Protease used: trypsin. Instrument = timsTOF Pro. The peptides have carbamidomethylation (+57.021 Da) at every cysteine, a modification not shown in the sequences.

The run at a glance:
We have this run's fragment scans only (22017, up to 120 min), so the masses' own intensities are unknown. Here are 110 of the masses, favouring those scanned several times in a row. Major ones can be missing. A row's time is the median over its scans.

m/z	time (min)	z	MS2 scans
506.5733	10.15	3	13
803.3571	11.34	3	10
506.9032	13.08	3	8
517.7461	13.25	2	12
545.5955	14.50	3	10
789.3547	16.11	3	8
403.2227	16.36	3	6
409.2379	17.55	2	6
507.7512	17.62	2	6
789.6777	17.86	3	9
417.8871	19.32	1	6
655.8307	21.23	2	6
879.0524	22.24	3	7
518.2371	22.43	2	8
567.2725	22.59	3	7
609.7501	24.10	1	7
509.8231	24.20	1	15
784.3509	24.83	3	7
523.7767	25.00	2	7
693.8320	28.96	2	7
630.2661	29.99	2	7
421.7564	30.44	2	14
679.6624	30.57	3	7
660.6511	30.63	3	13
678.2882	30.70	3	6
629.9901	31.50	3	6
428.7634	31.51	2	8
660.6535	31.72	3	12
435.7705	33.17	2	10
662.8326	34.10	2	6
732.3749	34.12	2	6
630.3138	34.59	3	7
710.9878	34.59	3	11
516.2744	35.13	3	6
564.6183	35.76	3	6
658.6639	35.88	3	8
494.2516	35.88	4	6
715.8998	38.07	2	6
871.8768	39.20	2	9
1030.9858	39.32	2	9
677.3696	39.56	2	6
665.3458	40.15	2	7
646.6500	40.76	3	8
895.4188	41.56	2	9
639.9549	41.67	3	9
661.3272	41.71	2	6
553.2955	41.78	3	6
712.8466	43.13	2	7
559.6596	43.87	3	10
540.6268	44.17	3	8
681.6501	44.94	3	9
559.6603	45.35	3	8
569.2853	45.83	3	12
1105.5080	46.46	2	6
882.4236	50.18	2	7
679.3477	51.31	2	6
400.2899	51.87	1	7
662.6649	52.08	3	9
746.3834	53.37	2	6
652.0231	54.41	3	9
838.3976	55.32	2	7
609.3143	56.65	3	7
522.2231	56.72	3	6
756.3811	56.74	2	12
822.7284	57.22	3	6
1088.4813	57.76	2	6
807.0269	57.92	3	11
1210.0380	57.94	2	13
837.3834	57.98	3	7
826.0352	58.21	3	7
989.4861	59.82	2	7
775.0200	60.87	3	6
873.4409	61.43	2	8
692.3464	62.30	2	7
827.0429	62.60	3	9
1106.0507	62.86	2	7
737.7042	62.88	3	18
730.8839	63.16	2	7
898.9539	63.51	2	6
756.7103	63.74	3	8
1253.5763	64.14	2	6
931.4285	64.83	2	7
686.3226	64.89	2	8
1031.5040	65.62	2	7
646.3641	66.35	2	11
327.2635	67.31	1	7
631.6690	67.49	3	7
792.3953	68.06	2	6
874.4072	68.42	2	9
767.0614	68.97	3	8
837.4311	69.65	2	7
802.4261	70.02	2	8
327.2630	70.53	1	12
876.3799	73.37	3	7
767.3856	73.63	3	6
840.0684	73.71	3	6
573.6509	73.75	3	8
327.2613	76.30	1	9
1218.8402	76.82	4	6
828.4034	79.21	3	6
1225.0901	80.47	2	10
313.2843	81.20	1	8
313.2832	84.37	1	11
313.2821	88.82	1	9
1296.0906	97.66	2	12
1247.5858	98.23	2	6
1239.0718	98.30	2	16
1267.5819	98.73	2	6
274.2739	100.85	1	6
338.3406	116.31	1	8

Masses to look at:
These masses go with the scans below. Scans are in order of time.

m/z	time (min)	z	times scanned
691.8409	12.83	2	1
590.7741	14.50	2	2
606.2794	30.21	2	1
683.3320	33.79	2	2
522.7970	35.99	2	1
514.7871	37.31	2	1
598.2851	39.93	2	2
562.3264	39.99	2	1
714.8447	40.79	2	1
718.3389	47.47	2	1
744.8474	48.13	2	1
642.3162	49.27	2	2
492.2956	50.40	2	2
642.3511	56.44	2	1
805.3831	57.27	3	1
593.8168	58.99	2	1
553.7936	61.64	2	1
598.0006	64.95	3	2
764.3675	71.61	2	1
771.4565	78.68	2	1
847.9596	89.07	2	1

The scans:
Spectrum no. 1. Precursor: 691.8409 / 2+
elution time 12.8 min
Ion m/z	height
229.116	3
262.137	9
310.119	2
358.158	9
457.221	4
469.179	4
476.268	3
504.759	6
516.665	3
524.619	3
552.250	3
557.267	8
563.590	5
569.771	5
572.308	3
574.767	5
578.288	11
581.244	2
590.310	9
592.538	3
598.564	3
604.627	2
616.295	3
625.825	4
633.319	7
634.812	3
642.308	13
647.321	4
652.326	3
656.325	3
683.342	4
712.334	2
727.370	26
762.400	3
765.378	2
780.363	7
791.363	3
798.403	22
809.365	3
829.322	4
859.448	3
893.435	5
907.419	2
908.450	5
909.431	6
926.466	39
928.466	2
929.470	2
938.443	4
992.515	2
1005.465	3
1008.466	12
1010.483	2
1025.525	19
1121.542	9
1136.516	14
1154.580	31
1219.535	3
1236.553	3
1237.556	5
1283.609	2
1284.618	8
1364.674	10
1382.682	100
Match: VEEVQAHNTIDK
Estimated probability: 99%
Ions assigned: b2 at 229.116, y2 at 262.137, b3 at 358.158, b4 at 457.221, y4 at 476.268, y9-NH3++ at 504.759, y5 at 590.310, y11++ at 642.308, b6 at 656.325, y6 at 727.370, y7 at 798.403, b8 at 907.419, y8-H2O at 908.450, y8-NH3 at 909.431, y8 at 926.466, b9 at 1008.466, y9 at 1025.525, b10 at 1121.542, y10 at 1154.580, b11-NH3 at 1219.535, y11 at 1283.609, precursor at 1382.682

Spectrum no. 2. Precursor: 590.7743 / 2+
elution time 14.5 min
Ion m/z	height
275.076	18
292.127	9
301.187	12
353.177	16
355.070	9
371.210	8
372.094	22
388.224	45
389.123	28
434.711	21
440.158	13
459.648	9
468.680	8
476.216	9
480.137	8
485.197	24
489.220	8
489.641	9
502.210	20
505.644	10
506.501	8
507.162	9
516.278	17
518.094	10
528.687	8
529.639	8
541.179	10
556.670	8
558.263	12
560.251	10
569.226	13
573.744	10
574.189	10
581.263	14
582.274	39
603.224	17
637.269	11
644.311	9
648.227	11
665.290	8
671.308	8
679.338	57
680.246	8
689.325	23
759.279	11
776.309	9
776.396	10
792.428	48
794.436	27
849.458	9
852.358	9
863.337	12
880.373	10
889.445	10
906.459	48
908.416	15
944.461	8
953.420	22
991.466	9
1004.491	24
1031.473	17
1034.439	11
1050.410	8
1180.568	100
Match: CNNLYQSPGK
Estimated probability: 99%
Ions assigned: b2 at 275.076, y3 at 301.187, b3-NH3 at 372.094, y4 at 388.224, b3 at 389.123, int. YQSP at 476.216, b4 at 502.210, y5 at 516.278, y6 at 679.338, b6-NH3 at 776.309, y7 at 792.428, b7-NH3 at 863.337, b7 at 880.373, y8-NH3 at 889.445, y8 at 906.459, b9 at 1034.439

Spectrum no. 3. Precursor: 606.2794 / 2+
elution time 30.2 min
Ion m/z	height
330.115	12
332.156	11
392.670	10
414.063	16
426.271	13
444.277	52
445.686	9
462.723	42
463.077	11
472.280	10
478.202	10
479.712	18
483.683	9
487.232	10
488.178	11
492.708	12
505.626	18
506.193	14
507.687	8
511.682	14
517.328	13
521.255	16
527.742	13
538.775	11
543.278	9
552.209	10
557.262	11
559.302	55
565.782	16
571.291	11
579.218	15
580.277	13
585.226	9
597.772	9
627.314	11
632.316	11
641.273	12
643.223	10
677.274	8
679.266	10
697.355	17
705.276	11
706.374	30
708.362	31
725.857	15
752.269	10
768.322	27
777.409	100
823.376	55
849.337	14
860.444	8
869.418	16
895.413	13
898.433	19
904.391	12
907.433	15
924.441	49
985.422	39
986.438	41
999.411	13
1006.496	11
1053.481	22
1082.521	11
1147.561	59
Match: TGEM(ox)AFDPTVK
Estimated probability: 99%
Ions assigned: y4-H2O at 426.271, y4 at 444.277, y8++ at 462.723, b5-H2O at 488.178, b5 at 506.193, y5 at 559.302, precursor-NH3++ at 597.772, y6 at 706.374, y7 at 777.409, y8-CH4SO at 860.444, y8 at 924.441, y9 at 1053.481

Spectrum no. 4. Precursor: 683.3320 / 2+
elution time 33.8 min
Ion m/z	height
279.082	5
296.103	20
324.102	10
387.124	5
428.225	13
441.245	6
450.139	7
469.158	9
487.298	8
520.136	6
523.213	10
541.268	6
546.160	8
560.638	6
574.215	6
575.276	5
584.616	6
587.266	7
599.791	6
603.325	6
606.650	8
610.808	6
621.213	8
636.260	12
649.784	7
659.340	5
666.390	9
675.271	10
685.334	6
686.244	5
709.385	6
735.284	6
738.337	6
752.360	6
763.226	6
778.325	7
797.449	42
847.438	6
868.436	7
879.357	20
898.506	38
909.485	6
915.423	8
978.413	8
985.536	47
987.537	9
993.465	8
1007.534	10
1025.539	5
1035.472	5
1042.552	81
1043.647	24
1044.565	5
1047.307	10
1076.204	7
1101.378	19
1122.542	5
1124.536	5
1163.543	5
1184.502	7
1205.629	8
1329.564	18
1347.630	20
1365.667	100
Match: CYGSTNPVNVVR
Estimated probability: 99%
Ions assigned: a2 at 296.103, b2 at 324.102, y8-NH3++ at 441.245, b4-H2O at 450.139, y4 at 487.298, y11++ at 603.325, y6-NH3 at 666.390, y7 at 797.449, b8 at 879.357, y8 at 898.506, y9 at 985.536, y10-NH3 at 1025.539, y10 at 1042.552, y11 at 1205.629

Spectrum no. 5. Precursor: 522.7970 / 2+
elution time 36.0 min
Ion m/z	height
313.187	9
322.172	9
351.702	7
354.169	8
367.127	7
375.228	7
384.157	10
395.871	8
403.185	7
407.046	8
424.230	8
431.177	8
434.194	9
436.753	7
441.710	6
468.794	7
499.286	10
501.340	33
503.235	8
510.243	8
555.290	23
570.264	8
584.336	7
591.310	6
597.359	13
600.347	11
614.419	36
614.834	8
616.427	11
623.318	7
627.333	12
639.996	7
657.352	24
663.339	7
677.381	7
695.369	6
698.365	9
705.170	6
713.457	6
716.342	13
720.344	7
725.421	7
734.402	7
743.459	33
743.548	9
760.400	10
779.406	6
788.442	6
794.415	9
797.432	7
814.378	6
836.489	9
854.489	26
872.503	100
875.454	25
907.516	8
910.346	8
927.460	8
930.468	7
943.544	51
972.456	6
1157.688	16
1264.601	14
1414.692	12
Match: TAEELGVVVK
Estimated probability: 99%
Ions assigned: b4 at 431.177, y8++ at 436.753, y5 at 501.340, y6 at 614.419, y7 at 743.459, y8-H2O at 854.489, y8 at 872.503, y9 at 943.544

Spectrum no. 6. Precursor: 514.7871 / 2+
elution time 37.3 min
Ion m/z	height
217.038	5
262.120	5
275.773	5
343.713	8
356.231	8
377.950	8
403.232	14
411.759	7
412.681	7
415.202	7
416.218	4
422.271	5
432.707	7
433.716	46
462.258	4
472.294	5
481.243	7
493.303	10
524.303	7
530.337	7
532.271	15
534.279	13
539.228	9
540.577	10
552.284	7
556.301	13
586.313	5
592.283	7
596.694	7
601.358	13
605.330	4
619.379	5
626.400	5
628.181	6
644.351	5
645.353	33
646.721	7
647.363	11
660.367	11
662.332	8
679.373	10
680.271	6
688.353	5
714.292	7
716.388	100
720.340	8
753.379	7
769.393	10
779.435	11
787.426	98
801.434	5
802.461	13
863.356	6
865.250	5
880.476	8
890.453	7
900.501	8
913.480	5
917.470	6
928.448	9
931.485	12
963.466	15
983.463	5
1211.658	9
Match: GALAAIEAAGGK
Estimated probability: 98%
Ions assigned: y5 at 403.232, y6 at 532.271, y7 at 645.353, b8-H2O at 679.373, y8 at 716.388, y9 at 787.426, y10 at 900.501

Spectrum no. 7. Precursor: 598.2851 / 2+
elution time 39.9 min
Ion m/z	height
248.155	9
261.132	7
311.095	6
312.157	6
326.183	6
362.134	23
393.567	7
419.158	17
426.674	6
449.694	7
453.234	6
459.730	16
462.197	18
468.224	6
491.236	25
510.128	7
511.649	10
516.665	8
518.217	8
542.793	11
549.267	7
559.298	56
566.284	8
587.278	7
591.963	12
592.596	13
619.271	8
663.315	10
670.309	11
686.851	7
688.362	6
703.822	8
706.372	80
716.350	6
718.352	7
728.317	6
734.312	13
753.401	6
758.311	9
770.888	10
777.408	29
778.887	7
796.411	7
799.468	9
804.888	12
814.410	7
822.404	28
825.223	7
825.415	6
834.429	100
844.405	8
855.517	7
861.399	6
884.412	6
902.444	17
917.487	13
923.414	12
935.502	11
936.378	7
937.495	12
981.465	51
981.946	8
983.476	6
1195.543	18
Compared with scan 3, the neutral mass is about 15.99 Da lighter. Shared peaks include scan 3's y5, y6 and y7.
Match: TGEMAFDPTVK
Estimated probability: 90%
Ions assigned: b4 at 419.158, y5 at 559.298, y6-H2O at 688.362, y6 at 706.372, y7 at 777.408

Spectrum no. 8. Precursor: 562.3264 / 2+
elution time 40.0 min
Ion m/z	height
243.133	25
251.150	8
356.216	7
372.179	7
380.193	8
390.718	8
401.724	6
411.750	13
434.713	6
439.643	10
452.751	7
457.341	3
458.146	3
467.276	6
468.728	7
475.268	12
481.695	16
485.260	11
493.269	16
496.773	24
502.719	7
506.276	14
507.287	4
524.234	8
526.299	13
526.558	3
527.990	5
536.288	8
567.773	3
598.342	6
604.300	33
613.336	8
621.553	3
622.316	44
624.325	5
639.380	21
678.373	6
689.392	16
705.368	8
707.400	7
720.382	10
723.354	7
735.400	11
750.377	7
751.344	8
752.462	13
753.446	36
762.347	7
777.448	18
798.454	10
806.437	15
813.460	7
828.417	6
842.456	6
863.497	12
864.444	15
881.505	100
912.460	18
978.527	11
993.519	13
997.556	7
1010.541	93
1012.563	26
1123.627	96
Match: IEELIHELK
Estimated probability: 90%
Ions assigned: b2 at 243.133, int. ELI at 356.216, b3 at 372.179, int. IHE at 380.193, b4 at 485.260, y8-H2O++ at 496.773, y4 at 526.299, b5 at 598.342, y5 at 639.380, b6 at 735.400, y6 at 752.462, y7-H2O at 863.497, b7 at 864.444, y7 at 881.505, y8-NH3 at 993.519, y8 at 1010.541, precursor at 1123.627

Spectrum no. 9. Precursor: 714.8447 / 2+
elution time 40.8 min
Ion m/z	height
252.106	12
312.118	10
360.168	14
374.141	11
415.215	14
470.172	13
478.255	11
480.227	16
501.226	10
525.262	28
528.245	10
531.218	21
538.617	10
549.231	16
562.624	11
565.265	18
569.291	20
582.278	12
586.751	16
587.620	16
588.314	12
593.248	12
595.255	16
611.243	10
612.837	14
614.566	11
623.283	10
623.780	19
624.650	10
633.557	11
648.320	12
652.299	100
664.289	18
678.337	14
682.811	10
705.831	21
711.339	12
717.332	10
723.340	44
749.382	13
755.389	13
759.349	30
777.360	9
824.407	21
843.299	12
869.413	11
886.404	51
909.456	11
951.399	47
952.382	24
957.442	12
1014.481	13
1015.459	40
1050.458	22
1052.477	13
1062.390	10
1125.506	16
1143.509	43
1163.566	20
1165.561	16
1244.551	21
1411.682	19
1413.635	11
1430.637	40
Match: IATEGAYAPFNM(ox)K
Estimated probability: 99%
Ions assigned: b4 at 415.215, b6-H2O at 525.262, precursor-H2O++ at 705.831, y6 at 723.340, y7 at 886.404, y8 at 957.442, y10 at 1143.509, y11 at 1244.551

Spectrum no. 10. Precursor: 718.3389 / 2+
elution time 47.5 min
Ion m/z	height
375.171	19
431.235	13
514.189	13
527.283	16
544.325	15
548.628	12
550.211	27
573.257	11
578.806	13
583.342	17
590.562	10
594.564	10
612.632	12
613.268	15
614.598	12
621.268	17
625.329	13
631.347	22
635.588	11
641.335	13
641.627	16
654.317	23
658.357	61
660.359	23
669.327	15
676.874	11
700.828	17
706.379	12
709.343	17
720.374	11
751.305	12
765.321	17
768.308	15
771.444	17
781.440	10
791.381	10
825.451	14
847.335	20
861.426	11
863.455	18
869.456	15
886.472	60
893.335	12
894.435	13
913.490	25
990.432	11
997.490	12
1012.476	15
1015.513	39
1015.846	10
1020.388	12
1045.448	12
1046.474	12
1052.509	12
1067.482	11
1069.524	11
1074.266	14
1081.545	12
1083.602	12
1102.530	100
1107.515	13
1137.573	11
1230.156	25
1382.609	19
Match: EGFSEDLNLQQR
Estimated probability: 99%
Ions assigned: y3 at 431.235, y4 at 544.325, b5 at 550.211, y5-NH3 at 641.335, y5 at 658.357, precursor-H2O++ at 709.343, y6 at 771.444, y7 at 886.472, y8-H2O at 997.490, y8 at 1015.513

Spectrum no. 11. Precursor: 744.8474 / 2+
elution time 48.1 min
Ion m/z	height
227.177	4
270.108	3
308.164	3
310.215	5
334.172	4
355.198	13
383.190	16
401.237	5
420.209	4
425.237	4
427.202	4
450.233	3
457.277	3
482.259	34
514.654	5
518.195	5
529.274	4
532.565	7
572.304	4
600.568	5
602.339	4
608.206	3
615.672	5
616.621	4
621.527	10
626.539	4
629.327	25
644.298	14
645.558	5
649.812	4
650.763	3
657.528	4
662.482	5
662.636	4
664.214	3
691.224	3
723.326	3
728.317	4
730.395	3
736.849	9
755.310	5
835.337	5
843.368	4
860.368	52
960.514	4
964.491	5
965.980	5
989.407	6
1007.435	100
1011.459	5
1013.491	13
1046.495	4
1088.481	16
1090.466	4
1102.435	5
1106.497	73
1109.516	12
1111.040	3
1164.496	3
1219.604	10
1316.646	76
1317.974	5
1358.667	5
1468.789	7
Match: GDPIVFDTDEQPR
Estimated probability: 99%
Ions assigned: b3 at 270.108, a4 at 355.198, b4 at 383.190, int. DPIV at 425.237, int. PIVF at 457.277, b5 at 482.259, y4 at 529.274, int. PIVFD at 572.304, b6 at 629.327, y5 at 644.298, y11-H2O++ at 649.812, y6-NH3 at 728.317, y7 at 860.368, y8 at 1007.435, y9-H2O at 1088.481, y9 at 1106.497, y10 at 1219.604, y11 at 1316.646

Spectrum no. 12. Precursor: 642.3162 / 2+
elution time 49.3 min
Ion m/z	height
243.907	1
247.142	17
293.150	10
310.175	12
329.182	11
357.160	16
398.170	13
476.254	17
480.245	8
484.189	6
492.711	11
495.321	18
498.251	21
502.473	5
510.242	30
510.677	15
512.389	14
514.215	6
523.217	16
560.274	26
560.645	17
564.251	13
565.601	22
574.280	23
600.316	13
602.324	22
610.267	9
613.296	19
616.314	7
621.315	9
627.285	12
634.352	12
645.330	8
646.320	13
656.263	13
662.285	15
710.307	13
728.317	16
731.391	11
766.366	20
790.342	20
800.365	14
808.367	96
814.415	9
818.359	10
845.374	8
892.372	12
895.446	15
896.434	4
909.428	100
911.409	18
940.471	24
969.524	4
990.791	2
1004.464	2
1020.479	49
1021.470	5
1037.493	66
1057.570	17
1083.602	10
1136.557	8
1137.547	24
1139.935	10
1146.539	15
Match: FVQTYFSTYK
Estimated probability: 99%
Ions assigned: b2 at 247.142, y2-NH3 at 293.150, y2 at 310.175, int. VQT at 329.182, int. YFS at 398.170, b4 at 476.254, y4-H2O at 480.245, y4 at 498.251, y8-H2O++ at 510.242, y9-NH3++ at 560.274, b5-H2O at 621.315, y5 at 645.330, y7 at 909.428, y8-NH3 at 1020.479, y8 at 1037.493, y9 at 1136.557, b9 at 1137.547

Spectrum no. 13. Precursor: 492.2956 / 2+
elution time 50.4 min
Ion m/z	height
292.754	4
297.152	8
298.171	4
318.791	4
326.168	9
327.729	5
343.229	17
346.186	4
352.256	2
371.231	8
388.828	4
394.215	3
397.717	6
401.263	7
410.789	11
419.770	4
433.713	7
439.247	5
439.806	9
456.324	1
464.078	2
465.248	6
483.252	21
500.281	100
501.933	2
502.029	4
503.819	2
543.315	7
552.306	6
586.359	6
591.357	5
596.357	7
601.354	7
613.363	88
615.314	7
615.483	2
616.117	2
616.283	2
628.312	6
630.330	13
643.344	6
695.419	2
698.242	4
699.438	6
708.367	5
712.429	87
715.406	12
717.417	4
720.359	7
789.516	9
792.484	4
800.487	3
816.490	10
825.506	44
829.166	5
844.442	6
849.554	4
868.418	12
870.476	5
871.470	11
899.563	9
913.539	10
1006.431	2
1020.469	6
Match: ASLVLPEVR
Estimated probability: 98%
Ions assigned: int. PEV at 326.168, a4 at 343.229, b4 at 371.231, y4-NH3 at 483.252, y4 at 500.281, y5 at 613.363, y6 at 712.429, y7 at 825.506

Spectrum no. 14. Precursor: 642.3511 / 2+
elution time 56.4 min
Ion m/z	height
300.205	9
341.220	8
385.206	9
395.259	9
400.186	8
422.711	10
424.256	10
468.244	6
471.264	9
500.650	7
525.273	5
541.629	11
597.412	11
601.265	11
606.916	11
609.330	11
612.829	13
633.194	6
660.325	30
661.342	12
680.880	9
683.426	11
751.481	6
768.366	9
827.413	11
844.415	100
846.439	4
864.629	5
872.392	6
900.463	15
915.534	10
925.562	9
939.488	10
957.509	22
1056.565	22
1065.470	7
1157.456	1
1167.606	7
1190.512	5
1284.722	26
Match: VGAVLPSPDGPFK
Estimated probability: 90%
Ions assigned: y8++ at 422.711, y6 at 660.325, y8 at 844.415, y9-H2O at 939.488, y10 at 1056.565, y12-NH3 at 1167.606

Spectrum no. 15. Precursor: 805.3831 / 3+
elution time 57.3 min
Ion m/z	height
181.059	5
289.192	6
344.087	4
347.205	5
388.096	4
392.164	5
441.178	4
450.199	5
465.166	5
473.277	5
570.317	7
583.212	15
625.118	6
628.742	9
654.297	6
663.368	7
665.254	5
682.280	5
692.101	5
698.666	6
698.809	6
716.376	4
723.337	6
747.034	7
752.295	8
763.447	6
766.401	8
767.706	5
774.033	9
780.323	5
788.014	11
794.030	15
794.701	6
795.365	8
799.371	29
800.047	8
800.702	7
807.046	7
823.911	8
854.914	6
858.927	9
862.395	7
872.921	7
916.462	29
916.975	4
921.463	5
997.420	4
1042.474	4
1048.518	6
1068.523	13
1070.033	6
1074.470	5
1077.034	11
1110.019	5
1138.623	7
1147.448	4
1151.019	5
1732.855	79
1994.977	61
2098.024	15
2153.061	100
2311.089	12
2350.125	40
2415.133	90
Match: NM(ox)GTYVSNTYEGRYVAGFVAAK
Estimated probability: 90%
Ions assigned: b5 at 583.212, y7 at 663.368, b6-NH3 at 665.254, b6 at 682.280, b7-NH3 at 752.295, y14++ at 766.401, precursor-H2O+++ at 799.371, y17++ at 916.462, y19++ at 1048.518, y20-NH3++ at 1068.523, y20++ at 1077.034, y11 at 1138.623, b10 at 1147.448, y16 at 1732.855, y18 at 1994.977, y20 at 2153.061

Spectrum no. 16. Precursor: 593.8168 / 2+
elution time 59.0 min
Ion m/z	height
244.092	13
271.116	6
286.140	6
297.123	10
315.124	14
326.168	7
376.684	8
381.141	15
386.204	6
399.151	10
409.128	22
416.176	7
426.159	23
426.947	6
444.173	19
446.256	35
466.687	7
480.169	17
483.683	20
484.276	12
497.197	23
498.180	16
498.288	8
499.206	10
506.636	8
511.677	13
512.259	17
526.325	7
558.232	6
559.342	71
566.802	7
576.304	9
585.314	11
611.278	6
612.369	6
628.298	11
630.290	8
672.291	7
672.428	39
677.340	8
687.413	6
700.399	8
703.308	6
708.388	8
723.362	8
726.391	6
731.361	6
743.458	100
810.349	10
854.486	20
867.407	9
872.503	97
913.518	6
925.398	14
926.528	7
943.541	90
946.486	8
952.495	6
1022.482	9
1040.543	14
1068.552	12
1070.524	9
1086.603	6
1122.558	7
Match: no peptide assigned

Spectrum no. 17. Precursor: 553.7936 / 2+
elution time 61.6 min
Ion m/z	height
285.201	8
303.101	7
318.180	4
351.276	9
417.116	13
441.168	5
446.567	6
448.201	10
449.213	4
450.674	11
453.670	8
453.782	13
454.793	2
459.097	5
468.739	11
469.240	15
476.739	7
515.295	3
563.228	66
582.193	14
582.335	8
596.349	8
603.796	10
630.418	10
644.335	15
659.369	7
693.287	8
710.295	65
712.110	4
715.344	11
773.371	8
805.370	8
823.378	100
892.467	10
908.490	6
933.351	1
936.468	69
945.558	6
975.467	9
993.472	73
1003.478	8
Match: LGLLFN(deam)GEDK
Estimated probability: 99%
Ions assigned: y4 at 448.201, y8++ at 468.739, y5 at 563.228, b6 at 659.369, y6 at 710.295, y7-H2O at 805.370, y7 at 823.378, y8 at 936.468, y9-H2O at 975.467, y9 at 993.472

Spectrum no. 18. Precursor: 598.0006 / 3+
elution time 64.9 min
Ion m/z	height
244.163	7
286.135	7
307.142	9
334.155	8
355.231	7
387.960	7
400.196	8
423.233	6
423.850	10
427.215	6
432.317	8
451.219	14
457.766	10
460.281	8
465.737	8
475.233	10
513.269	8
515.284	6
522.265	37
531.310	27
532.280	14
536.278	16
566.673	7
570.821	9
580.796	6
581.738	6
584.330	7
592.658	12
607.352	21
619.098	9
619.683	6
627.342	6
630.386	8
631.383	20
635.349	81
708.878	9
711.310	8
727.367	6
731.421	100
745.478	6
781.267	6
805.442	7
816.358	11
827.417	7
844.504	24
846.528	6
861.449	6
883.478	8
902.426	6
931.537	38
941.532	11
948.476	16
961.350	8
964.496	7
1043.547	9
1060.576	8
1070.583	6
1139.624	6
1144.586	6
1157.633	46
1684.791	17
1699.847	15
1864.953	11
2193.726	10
Match: VHDVAIPESITVAELAK
Estimated probability: 99%
Ions assigned: b3-H2O at 334.155, a4 at 423.233, int. IPES at 427.215, b4 at 451.219, y9-NH3++ at 457.766, y4 at 460.281, b9-H2O++ at 465.737, b5 at 522.265, y5 at 531.310, y11-NH3++ at 570.821, a6 at 607.352, y12-NH3++ at 627.342, y6 at 630.386, b6 at 635.349, y7 at 731.421, y8 at 844.504, b8 at 861.449, y9 at 931.537, b9 at 948.476, b10-H2O at 1043.547, y10 at 1060.576, y11-H2O at 1139.624, b11-H2O at 1144.586, y11 at 1157.633

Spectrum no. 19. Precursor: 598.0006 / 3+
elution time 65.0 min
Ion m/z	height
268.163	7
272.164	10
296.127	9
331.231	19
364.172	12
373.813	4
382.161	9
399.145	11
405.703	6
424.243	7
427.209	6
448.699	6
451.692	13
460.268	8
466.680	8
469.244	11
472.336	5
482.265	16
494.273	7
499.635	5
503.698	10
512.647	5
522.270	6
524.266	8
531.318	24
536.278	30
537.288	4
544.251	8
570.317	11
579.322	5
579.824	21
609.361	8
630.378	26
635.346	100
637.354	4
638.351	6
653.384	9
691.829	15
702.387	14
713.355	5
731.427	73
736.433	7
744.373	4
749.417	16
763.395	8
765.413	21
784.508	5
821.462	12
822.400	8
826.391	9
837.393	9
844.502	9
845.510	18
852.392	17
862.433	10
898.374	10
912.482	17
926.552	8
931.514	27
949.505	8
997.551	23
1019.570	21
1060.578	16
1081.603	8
Same precursor as scan 18 and at about the same time. The peaks in common include that scan's b5, b6, y5, y6, y7, y8 and y10.
Match: VHDVAIPESITVAELAK
Estimated probability: 99%
Ions assigned: y3 at 331.231, y4 at 460.268, b5 at 522.270, y5 at 531.318, y11-H2O++ at 570.317, y11++ at 579.322, y6 at 630.378, b6 at 635.346, y7 at 731.427, y8 at 844.502, y10 at 1060.578

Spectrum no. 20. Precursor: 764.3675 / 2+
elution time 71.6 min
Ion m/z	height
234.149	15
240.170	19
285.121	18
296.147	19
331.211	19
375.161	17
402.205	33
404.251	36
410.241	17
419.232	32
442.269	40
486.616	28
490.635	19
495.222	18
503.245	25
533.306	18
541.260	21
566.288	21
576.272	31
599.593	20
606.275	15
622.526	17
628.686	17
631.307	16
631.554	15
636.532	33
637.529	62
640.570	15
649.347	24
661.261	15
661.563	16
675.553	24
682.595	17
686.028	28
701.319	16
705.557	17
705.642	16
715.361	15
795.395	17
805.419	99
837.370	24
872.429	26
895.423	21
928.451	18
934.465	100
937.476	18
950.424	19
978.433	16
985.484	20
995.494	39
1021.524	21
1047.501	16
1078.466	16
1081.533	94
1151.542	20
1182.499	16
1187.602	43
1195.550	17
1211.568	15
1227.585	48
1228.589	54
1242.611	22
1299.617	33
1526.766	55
Match: VEAFFESWQAVSK
Estimated probability: 99%
Ions assigned: y2 at 234.149, y4 at 404.251, int. EAFF at 495.222, y9++ at 541.260, b5-H2O at 576.272, y7 at 805.419, y8 at 934.465, b8-H2O at 978.433, y9 at 1081.533, b10 at 1195.550, y10-NH3 at 1211.568, y10 at 1228.589, y11 at 1299.617

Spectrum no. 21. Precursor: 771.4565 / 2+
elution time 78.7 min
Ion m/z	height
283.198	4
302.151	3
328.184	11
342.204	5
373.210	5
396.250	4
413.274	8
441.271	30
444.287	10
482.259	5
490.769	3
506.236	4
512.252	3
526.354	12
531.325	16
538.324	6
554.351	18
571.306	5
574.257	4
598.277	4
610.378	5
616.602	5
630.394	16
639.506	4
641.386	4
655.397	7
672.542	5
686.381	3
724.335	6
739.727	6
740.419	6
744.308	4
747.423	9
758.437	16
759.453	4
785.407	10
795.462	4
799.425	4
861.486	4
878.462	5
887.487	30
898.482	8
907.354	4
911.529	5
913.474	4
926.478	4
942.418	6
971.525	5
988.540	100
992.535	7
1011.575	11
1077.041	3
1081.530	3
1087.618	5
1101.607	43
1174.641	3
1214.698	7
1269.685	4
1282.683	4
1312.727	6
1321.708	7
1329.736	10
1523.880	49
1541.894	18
Match: IVDLLTEQVSAVVR
Estimated probability: 90%
Ions assigned: b3 at 328.184, a4 at 413.274, b4 at 441.271, y4 at 444.287, a5 at 526.354, y5 at 531.325, b5 at 554.351, y6 at 630.394, b6 at 655.397, y7 at 758.437, y8 at 887.487, y9-NH3 at 971.525, y9 at 988.540, b9 at 1011.575, y10 at 1101.607, y11 at 1214.698, y12-NH3 at 1312.727, y12 at 1329.736

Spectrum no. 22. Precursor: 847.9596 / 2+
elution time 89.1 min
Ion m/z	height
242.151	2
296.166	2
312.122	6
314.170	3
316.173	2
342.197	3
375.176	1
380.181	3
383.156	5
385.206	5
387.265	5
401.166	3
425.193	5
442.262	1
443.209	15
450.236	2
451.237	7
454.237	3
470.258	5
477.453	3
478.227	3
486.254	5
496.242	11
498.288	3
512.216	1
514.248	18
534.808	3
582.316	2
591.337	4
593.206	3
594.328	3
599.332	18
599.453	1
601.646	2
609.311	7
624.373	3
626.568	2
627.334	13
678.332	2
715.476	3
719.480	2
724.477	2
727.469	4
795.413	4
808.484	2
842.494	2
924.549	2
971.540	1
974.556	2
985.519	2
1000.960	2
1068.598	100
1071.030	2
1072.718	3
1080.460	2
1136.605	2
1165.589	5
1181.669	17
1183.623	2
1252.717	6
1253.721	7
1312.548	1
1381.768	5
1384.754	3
Match: EALEALPEDLQVLVR
Estimated probability: 99%
Ions assigned: b3-H2O at 296.166, b3 at 314.170, int. ALEA at 385.206, y3 at 387.265, b4-H2O at 425.193, b4 at 443.209, a5 at 486.254, b5-H2O at 496.242, b5 at 514.248, y9++ at 534.808, y10++ at 591.337, a6 at 599.332, b6-H2O at 609.311, b6 at 627.334, y6 at 727.469, y7 at 842.494, y8 at 971.540, y9 at 1068.598, y10 at 1181.669, y11 at 1252.717, y11 iso1 at 1253.721, y12 at 1381.768

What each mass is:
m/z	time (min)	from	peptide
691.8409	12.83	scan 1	VEEVQAHNTIDK
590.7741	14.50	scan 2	CNNLYQSPGK
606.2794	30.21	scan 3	TGEM(ox)AFDPTVK
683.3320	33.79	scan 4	CYGSTNPVNVVR
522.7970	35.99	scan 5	TAEELGVVVK
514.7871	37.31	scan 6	GALAAIEAAGGK
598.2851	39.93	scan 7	TGEMAFDPTVK
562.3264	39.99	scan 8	IEELIHELK
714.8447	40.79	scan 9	IATEGAYAPFNM(ox)K
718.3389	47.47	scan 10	EGFSEDLNLQQR
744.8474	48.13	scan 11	GDPIVFDTDEQPR
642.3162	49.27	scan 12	FVQTYFSTYK
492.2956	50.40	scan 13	ASLVLPEVR
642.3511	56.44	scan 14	VGAVLPSPDGPFK
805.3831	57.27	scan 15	NM(ox)GTYVSNTYEGRYVAGFVAAK
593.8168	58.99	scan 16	unlabelled
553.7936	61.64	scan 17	LGLLFN(deam)GEDK
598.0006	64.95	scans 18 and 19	VHDVAIPESITVAELAK
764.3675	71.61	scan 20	VEAFFESWQAVSK
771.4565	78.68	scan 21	IVDLLTEQVSAVVR
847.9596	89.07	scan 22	EALEALPEDLQVLVR